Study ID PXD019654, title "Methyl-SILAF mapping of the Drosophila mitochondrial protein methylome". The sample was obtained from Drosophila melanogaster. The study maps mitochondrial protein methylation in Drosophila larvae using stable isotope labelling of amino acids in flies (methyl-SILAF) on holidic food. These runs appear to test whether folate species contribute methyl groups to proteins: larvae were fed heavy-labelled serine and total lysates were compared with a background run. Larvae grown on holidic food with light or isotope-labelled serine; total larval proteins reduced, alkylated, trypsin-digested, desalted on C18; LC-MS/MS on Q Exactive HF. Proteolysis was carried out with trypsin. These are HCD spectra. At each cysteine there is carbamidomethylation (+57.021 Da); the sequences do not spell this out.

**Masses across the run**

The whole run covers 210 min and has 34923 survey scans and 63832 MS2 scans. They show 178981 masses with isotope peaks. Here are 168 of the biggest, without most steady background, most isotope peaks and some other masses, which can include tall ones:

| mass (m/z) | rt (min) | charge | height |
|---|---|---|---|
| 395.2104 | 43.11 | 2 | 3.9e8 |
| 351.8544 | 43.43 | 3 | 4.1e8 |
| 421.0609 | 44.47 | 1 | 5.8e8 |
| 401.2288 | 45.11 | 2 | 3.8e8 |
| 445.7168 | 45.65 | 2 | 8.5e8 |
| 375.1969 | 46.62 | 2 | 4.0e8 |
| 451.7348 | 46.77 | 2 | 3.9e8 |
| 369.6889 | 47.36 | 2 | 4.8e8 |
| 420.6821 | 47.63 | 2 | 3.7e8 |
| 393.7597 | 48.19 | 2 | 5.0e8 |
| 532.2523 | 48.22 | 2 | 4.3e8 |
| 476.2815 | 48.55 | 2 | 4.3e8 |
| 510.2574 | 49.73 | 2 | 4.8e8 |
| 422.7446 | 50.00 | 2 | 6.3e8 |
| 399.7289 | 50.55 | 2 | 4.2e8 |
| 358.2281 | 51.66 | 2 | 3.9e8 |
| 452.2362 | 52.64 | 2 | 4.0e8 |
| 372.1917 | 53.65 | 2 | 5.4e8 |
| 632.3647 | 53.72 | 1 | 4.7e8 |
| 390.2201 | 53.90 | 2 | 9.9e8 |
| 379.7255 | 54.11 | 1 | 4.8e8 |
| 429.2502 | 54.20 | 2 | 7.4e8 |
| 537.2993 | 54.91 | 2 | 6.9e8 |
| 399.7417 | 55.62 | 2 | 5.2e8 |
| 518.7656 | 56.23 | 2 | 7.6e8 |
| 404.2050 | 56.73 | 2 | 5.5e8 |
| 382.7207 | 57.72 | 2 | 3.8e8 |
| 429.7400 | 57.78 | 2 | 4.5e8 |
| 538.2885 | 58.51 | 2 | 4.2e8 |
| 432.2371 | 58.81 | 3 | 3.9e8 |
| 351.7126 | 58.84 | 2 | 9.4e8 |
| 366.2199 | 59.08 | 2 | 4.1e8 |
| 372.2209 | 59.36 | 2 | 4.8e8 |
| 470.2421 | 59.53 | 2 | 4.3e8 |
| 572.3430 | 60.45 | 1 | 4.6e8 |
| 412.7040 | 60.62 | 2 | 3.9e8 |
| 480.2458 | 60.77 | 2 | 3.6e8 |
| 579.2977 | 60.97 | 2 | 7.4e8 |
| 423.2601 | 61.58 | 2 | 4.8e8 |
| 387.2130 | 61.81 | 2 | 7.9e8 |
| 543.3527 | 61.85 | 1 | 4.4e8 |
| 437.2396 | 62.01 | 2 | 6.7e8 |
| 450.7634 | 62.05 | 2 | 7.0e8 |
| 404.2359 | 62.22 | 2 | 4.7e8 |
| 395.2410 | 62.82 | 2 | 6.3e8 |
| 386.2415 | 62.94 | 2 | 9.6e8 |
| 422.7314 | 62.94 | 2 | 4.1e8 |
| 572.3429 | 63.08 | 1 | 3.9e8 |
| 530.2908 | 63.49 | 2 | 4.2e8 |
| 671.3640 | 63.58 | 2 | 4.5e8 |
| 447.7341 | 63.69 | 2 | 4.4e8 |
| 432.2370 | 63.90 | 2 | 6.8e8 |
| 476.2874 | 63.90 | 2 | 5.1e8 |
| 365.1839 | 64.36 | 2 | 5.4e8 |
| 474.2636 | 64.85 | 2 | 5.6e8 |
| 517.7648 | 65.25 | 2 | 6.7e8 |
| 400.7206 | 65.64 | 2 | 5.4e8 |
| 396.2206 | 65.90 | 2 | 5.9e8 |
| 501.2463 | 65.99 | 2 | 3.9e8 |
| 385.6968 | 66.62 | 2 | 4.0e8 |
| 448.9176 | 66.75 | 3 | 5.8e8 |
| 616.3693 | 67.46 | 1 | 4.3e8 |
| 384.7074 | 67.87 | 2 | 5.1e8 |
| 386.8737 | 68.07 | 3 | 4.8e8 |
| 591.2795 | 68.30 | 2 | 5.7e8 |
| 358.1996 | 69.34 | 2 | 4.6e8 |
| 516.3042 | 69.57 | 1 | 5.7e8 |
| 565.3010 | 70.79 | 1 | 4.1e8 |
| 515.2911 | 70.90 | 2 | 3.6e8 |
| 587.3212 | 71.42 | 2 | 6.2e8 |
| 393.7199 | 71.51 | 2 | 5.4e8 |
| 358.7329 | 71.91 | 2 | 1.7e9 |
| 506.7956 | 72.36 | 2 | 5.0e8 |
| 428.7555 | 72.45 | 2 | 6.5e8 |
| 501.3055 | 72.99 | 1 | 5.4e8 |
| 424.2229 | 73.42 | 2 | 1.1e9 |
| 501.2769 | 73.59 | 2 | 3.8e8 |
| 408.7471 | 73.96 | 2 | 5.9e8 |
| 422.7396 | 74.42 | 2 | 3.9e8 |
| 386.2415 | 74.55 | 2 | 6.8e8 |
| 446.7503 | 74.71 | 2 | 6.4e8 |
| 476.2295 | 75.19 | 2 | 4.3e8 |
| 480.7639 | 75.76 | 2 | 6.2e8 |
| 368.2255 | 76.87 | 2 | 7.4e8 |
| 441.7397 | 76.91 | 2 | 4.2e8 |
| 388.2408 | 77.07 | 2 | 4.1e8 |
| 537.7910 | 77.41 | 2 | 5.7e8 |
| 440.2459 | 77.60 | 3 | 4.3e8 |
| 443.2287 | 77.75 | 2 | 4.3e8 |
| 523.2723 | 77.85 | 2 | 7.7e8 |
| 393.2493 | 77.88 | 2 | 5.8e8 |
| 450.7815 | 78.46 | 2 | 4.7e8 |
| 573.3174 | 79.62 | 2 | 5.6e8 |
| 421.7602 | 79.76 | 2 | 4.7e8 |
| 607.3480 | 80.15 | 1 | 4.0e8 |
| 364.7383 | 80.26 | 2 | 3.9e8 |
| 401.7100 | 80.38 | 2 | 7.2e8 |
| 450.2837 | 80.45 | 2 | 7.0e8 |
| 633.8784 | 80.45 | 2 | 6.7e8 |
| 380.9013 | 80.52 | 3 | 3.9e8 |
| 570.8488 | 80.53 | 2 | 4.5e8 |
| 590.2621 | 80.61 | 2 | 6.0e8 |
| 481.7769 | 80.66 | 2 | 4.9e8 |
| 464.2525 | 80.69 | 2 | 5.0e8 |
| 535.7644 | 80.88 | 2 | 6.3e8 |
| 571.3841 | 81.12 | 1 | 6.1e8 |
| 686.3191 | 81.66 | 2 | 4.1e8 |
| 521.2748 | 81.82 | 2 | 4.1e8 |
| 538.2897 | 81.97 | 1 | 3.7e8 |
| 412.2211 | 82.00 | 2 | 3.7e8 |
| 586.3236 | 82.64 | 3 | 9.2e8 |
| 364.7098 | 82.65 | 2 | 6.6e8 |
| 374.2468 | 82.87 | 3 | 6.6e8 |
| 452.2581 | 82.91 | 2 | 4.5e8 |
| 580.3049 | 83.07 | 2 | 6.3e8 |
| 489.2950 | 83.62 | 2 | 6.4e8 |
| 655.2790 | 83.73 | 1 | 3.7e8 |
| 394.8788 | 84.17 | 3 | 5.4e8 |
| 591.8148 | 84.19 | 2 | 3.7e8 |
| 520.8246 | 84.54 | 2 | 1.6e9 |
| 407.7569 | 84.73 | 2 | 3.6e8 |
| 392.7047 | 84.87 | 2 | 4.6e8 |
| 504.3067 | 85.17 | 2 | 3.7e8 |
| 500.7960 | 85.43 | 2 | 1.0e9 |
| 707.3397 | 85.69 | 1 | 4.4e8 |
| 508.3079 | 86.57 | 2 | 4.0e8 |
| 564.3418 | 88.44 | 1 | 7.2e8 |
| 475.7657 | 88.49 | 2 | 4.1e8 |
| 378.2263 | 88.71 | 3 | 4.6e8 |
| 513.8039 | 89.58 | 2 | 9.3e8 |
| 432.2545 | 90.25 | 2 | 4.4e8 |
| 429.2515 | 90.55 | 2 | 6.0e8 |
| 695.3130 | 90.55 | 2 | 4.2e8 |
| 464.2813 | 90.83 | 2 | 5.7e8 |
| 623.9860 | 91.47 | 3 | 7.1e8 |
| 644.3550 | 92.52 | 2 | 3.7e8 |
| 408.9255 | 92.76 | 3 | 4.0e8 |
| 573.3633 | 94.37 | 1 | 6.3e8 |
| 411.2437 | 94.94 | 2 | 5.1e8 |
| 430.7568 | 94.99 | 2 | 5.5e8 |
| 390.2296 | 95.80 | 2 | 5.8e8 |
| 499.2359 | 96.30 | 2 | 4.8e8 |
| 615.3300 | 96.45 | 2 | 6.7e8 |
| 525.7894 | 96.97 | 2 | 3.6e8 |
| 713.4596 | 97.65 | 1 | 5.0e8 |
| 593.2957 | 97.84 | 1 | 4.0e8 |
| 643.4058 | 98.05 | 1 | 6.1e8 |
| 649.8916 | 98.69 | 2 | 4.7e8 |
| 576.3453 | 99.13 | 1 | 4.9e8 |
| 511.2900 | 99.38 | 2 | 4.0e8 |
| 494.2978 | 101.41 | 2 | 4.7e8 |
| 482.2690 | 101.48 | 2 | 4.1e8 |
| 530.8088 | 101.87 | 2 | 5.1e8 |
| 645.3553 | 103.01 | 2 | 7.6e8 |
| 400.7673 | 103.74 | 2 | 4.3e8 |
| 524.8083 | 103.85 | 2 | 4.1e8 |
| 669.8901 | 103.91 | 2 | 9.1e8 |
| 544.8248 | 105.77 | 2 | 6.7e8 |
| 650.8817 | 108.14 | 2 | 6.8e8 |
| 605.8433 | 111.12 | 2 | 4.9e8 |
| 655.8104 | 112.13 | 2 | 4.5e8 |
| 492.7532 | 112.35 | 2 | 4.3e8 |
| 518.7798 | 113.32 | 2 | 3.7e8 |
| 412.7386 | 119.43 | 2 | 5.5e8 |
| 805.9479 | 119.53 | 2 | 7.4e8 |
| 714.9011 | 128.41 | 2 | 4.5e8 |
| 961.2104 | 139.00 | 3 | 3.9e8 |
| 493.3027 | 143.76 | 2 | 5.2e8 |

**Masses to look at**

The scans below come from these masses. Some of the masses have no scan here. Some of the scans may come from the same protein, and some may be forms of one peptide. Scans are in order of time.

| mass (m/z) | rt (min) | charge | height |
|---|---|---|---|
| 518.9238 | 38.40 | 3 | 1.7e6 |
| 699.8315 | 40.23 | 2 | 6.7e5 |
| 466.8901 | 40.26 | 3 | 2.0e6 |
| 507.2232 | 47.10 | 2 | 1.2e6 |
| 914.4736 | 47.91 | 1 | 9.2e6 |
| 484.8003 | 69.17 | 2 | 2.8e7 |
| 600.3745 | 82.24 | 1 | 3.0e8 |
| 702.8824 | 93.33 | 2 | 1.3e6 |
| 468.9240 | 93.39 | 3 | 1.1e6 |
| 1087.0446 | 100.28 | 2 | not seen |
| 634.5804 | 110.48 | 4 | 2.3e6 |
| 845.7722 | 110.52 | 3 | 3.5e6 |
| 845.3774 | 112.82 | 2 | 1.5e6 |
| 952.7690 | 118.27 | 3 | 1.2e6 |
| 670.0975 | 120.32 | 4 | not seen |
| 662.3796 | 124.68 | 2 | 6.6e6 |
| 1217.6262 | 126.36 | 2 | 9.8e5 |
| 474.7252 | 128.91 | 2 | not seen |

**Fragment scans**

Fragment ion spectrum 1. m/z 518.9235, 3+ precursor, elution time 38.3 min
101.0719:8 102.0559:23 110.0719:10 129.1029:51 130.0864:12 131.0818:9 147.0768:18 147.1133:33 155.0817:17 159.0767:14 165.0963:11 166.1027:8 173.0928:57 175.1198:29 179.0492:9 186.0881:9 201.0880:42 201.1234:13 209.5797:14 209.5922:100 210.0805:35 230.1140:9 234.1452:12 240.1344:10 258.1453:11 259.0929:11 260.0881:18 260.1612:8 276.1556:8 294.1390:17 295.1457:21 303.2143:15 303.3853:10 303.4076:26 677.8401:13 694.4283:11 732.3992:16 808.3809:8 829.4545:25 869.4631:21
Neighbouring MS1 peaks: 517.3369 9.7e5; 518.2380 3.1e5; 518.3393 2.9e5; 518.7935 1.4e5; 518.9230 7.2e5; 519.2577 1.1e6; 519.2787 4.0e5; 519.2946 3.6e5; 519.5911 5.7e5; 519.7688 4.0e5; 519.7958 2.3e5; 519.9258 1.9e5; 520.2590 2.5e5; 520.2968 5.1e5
Best hit: AEEVEQHNSVEKR
Certainty: 90%
Interpreted peaks:
175.1198  y1 +R
303.2143  y2 +K
732.3992  y6
869.4631  y7 +H
677.8401  y11^2
201.0880  b2 +AE
173.0928  a2
101.0719  immonium Q
102.0559  immonium E
110.0719  immonium H

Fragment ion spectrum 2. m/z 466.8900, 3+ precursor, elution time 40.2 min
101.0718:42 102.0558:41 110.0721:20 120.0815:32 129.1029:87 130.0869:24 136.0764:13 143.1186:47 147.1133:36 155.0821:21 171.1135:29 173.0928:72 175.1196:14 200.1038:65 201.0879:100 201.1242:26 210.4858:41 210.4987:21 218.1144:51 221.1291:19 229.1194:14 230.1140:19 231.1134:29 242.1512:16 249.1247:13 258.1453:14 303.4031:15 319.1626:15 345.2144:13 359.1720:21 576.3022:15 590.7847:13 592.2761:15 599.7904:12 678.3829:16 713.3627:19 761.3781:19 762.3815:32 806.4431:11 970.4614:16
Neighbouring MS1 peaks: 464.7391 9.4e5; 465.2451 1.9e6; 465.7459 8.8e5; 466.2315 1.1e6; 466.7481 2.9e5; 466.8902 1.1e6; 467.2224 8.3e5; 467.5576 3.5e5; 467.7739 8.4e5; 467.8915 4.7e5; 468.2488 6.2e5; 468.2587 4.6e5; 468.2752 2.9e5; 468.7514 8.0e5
Against scan 1, the neutral mass is about 156.10 Da lighter. Shared peaks include that scan's b2. Moved by the same mass, divided by the ion's charge: scan 1's y2 to 147.1133 (y1 here), y6 to 576.3022 (y5 here), y7 to 713.3627 (y6 here), y11^2 to 599.7904 (y10^2 here).
Best hit: AEEVEQHNSVEK
Certainty: 90%
Interpreted peaks:
147.1133  y1 +K
576.3022  y5
713.3627  y6 +H
970.4614  y8 +EQ
599.7904  y10^2 +EV
201.0879  b2 +AE
129.1029  y1-H2O
130.0869  y1-NH3
258.1453  y2-H2O
590.7847  y10-H2O^2
173.0928  a2
101.0718  immonium Q
102.0558  immonium E
110.0721  immonium H

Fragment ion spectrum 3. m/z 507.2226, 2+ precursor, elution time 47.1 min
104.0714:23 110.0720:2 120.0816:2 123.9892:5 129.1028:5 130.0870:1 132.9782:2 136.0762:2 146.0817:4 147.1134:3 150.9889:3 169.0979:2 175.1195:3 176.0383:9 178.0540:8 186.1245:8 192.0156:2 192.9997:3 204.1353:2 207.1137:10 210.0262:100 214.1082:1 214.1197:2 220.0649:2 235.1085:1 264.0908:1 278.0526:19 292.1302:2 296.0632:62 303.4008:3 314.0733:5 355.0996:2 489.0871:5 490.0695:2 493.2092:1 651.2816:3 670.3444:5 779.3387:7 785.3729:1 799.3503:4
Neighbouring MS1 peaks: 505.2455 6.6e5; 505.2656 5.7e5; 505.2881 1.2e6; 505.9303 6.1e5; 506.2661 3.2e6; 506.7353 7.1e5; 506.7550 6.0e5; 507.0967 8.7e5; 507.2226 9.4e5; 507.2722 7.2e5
Best hit: SFGASAGCEK
Certainty: 80%
Interpreted peaks:
147.1134  y1 +K
493.2092  y4 +GCE
651.2816  y6 +SA
779.3387  y8 +GA
235.1085  b2 +SF
292.1302  b3 +G
129.1028  y1-H2O
130.0870  y1-NH3
207.1137  a2
120.0816  immonium F

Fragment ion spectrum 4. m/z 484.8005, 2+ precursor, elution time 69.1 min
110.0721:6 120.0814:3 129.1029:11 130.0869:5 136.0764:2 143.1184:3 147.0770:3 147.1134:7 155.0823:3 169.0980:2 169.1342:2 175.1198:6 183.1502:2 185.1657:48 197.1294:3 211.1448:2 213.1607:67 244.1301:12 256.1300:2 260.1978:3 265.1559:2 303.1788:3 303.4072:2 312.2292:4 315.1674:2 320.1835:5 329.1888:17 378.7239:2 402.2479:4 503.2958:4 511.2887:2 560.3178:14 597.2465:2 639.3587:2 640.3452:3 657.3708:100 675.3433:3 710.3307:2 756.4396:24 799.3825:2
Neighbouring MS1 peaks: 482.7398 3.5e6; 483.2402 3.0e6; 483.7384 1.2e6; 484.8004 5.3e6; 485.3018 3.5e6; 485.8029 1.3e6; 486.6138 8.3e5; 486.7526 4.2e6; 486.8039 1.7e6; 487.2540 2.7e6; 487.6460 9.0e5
Best hit: VIVPGTVGAR
Certainty: 99%
Interpreted peaks:
175.1198  y1 +R
303.1788  y3 +GA
402.2479  y4 +V
503.2958  y5 +T
560.3178  y6 +G
657.3708  y7 +P
329.1888  y7^2
756.4396  y8 +V
378.7239  y8^2
213.1607  b2 +VI
312.2292  b3 +V
639.3587  y7-H2O
640.3452  y7-NH3
320.1835  y7-H2O^2
185.1657  a2
155.0823  internal-PG
169.1342  internal-VP-CO
197.1294  internal-VP
256.1300  internal-PGT
315.1674  internal-GTVG

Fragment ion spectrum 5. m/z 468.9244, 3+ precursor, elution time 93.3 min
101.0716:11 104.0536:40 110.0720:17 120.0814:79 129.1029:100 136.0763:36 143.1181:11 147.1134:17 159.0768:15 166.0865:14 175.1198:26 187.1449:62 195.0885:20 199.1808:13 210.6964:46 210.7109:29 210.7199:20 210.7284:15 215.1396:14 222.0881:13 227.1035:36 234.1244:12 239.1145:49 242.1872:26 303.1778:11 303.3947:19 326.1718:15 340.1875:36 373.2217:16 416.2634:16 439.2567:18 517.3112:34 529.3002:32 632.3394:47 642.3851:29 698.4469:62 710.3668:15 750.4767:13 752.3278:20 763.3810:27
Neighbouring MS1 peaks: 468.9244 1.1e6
Best hit: KTDALLMDTLQR
Certainty: 99%
Interpreted peaks:
175.1198  y1 +R
303.1778  y2 +Q
416.2634  y3 +L
517.3112  y4 +T
632.3394  y5 +D
763.3810  y6 +M
529.3002  b5
642.3851  b6 +L
101.0716  immonium Q
104.0536  immonium M

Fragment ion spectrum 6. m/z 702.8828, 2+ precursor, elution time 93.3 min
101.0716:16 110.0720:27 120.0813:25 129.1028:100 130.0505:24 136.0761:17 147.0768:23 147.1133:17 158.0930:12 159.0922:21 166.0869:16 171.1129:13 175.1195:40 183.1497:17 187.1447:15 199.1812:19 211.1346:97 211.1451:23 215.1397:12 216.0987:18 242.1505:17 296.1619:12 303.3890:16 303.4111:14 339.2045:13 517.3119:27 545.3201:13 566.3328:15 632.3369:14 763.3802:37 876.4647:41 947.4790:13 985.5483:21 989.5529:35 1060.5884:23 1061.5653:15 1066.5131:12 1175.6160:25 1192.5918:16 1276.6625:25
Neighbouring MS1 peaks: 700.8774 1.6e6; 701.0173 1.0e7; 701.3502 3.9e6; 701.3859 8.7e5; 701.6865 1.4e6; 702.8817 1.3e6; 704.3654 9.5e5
Same neutral mass as scan 5, in a different charge state and at about the same time. Shared peaks include that scan's y1, y4, y5 and y6.
Best hit: KTDALLMDTLQR
Certainty: 99%
Interpreted peaks:
175.1195  y1 +R
517.3119  y4 +TLQ
632.3369  y5 +D
763.3802  y6 +M
876.4647  y7 +L
989.5529  y8 +L
1060.5884  y9 +A
1175.6160  y10 +D
1276.6625  y11 +T
158.0930  y1-NH3
101.0716  immonium Q

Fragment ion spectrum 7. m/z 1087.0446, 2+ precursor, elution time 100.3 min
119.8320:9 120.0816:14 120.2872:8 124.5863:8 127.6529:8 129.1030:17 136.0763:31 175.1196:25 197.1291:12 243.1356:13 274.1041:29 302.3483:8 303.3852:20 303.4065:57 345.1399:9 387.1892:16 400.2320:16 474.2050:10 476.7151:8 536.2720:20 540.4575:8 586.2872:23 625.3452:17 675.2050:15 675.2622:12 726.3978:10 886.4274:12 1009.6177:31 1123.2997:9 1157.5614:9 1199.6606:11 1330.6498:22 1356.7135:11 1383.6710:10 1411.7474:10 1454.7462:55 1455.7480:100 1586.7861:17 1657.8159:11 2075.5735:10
Best hit: SDAIQAMPVTSAICTPQPGAR at M+2
Certainty: 99%
Interpreted peaks:
175.1196  y1 +R
400.2320  y4 +PGA
625.3452  y6 +PQ
726.3978  y7 +T
886.4274  y8 +C
1454.7462  y14
274.1041  b3 +SDA
387.1892  b4 +I
586.2872  b6 +QA
1455.7480  y14 iso1

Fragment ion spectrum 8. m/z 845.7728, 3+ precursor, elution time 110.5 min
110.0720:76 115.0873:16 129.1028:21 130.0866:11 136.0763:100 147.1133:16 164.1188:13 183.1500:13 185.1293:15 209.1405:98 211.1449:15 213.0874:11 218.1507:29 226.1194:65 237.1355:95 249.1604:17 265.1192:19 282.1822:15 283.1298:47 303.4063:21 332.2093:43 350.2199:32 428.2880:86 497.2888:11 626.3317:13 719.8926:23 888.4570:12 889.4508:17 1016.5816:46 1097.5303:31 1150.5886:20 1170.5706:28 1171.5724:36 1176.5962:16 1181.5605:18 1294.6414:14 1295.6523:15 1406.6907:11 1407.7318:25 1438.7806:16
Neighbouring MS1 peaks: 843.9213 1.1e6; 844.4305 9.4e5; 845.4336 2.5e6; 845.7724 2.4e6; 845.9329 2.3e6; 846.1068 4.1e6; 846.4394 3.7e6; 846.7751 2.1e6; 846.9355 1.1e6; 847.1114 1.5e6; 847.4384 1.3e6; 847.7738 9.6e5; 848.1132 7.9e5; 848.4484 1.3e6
Best hit: HVIFEGADLDPTSHPYGASIPLAK
Certainty: 90%
Interpreted peaks:
147.1133  y1 +K
218.1507  y2 +A
428.2880  y4 +PL
1016.5816  y10
1438.7806  y14
719.8926  y14^2
237.1355  b2 +HV
350.2199  b3 +I
497.2888  b4 +F
626.3317  b5 +E
1097.5303  b10
129.1028  y1-H2O
130.0866  y1-NH3
332.2093  b3-H2O
209.1405  a2
183.1500  internal-IP-CO
185.1293  internal-LA
211.1449  internal-IP
213.0874  internal-DP
282.1822  internal-PLA
110.0720  immonium H
136.0763  immonium Y

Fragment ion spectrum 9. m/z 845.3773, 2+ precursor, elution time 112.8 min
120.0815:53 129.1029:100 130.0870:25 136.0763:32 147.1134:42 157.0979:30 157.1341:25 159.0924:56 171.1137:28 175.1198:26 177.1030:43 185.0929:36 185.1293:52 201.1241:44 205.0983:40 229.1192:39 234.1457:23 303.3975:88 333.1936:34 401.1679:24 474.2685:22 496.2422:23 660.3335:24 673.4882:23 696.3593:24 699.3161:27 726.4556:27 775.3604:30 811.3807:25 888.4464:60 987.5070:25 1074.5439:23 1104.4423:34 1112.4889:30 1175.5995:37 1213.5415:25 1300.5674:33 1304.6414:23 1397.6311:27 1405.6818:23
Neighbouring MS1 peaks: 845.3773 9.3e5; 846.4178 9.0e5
Best hit: GFSPSTDWDTVDFSK at M+1
Certainty: 99%
Interpreted peaks:
147.1134  y1 +K
234.1457  y2 +S
496.2422  y4 +DF
696.3593  y6 +TV
811.3807  y7 +D
1112.4889  y9 +DW
1213.5415  y10 +T
1300.5674  y11 +S
1397.6311  y12 +P
699.3161  y12^2
205.0983  b2 +GF
129.1029  y1-H2O
130.0870  y1-NH3
177.1030  a2
401.1679  internal-PSTD
120.0815  immonium F
159.0924  immonium W

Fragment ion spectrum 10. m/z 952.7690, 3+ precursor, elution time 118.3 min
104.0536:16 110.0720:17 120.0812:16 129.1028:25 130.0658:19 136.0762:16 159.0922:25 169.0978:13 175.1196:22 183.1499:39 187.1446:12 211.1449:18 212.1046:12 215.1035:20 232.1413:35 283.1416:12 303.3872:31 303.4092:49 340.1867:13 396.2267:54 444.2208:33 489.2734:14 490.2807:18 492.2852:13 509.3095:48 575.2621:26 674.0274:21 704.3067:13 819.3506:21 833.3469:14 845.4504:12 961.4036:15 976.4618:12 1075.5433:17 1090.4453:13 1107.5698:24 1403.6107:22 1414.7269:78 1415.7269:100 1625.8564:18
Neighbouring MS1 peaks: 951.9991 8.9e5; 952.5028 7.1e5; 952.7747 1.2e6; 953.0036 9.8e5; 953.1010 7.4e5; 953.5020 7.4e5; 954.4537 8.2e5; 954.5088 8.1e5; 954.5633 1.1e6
Best hit: VDLTNDEGVSWHVAELEQEEMPDGR at M+1
Certainty: 85%
Interpreted peaks:
175.1196  y1 +R
232.1413  y2 +G
444.2208  y4 +PD
575.2621  y5 +M
704.3067  y6 +E
833.3469  y7 +E
961.4036  y8 +Q
1090.4453  y9 +E
1403.6107  y12 +AEL
215.1035  b2 +VD
104.0536  immonium M
110.0720  immonium H
159.0922  immonium W

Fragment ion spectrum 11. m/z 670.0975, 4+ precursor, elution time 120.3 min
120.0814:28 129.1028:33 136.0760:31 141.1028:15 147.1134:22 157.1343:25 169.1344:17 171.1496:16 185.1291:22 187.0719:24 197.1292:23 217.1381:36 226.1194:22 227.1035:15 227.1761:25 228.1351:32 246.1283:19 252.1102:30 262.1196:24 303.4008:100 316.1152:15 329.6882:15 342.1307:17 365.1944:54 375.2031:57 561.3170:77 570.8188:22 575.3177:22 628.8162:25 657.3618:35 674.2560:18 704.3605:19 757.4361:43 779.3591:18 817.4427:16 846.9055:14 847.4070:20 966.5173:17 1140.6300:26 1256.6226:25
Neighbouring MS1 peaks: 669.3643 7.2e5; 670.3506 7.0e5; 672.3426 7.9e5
Best hit: NHLPVPVINPEDYELEIEGGAKDK at M+1
Certainty: 90%
Interpreted peaks:
147.1134  y1 +K
575.3177  y6
704.3605  y7 +E
817.4427  y8 +I
846.9055  y15^2
252.1102  b2 +NH
365.1944  b3 +L
561.3170  b5 +PV
329.6882  b6^2 +P
757.4361  b7 +V
129.1028  y1-H2O
1256.6226  b23-H2O^2
342.1307  internal-PED
136.0760  immonium Y
847.4070  y15^2 iso1

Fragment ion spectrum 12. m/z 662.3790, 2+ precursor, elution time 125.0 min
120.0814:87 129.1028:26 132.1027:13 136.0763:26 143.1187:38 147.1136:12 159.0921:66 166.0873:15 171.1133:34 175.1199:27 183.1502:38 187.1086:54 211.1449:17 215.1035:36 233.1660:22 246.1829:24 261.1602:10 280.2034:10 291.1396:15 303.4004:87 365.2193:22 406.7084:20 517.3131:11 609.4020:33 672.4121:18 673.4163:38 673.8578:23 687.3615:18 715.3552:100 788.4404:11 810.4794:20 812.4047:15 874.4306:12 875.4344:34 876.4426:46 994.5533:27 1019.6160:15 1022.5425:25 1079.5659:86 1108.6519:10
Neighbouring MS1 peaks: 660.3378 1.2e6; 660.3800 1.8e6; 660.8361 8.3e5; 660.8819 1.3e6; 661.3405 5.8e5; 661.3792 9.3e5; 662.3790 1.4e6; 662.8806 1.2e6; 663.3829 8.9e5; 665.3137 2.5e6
Best hit: RPFNAEPPIGLL
Certainty: 75%
Interpreted peaks:
132.1027  y1 +L
609.4020  y6
715.3552  b6
812.4047  b7 +P
406.7084  b7^2
1022.5425  b9 +PI
1079.5659  b10 +G
687.3615  a6
994.5533  a9
365.2193  internal-PPIG
120.0814  immonium F

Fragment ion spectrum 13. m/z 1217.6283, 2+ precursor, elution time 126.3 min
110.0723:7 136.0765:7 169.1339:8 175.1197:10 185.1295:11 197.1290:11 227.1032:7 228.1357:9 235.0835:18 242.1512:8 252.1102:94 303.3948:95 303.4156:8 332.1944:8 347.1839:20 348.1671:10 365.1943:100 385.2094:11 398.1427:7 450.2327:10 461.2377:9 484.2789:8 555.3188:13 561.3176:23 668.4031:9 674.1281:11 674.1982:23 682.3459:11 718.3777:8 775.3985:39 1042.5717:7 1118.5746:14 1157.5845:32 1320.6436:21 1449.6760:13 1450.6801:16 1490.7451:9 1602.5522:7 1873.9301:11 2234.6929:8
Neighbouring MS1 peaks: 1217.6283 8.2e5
Best hit: NHLPVPVINPEDYELEIEGGAK at M+1
Certainty: 90%
Interpreted peaks:
332.1944  y4
461.2377  y5 +E
1449.6760  y13
252.1102  b2 +NH
365.1943  b3 +L
561.3176  b5 +PV
235.0835  b2-NH3
347.1839  b3-H2O
348.1671  b3-NH3
169.1339  internal-PV-CO
197.1290  internal-PV
227.1032  internal-PE
228.1357  internal-IN
110.0723  immonium H
136.0765  immonium Y
1450.6801  y13 iso1

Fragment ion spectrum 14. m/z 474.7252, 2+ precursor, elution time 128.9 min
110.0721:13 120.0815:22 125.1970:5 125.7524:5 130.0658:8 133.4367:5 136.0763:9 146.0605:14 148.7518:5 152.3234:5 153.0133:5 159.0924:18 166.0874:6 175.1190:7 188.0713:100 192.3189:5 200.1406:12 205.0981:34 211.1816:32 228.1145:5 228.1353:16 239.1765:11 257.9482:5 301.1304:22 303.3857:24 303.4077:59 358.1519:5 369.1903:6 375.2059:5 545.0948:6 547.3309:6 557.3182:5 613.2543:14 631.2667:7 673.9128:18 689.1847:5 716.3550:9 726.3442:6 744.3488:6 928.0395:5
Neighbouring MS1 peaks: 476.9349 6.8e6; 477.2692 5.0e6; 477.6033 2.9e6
Best hit: HYGWSLW
Certainty: 95%
Interpreted peaks:
205.0981  y1 +W
301.1304  b2 +HY
358.1519  b3 +G
631.2667  b5 +WS
744.3488  b6 +L
613.2543  b5-H2O
726.3442  b6-H2O
716.3550  a6
110.0721  immonium H
136.0763  immonium Y
159.0924  immonium W

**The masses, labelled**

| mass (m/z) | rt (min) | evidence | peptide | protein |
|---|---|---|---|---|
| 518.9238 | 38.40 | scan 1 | AEEVEQHNSVEKR | shop |
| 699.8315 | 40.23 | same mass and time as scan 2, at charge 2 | AEEVEQHNSVEK | shop |
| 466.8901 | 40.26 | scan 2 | AEEVEQHNSVEK | shop |
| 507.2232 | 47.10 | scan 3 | SFGASAGCEK (uncertain) | Jon65Aiv, if the peptide is right |
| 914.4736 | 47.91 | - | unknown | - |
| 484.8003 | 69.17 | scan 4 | VIVPGTVGAR | shop |
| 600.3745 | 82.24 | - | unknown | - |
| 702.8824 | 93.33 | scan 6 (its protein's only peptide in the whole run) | KTDALLMDTLQR | Tsp42Ed (rests on one peptide) |
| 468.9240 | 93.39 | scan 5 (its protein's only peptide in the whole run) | KTDALLMDTLQR | Tsp42Ed (rests on one peptide) |
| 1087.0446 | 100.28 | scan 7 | SDAIQAMPVTSAICTPQPGAR at M+2 | shop |
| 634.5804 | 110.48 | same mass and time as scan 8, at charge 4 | HVIFEGADLDPTSHPYGASIPLAK | shop |
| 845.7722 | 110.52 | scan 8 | HVIFEGADLDPTSHPYGASIPLAK | shop |
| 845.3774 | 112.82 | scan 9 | GFSPSTDWDTVDFSK at M+1 | shop |
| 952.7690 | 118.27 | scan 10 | VDLTNDEGVSWHVAELEQEEMPDGR at M+1 | shop |
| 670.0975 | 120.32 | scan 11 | NHLPVPVINPEDYELEIEGGAKDK at M+1 | shop |
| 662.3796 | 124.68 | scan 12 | RPFNAEPPIGLL (uncertain) | shop, if the peptide is right |
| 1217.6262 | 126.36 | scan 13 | NHLPVPVINPEDYELEIEGGAK at M+1 | shop |
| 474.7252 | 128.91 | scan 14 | HYGWSLW | shop |

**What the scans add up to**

- Scans 1, 2, 4, 7, 8, 9, 10, 11, 13 and 14: 10 peptides of Sulfite oxidase, mitochondrial (shop, Q9VWP4). These scans cover residues 113-125, 243-266, 337-360, 389-398, 424-459 and 486-517 of its 573 residues. Scan 12 may belong here too.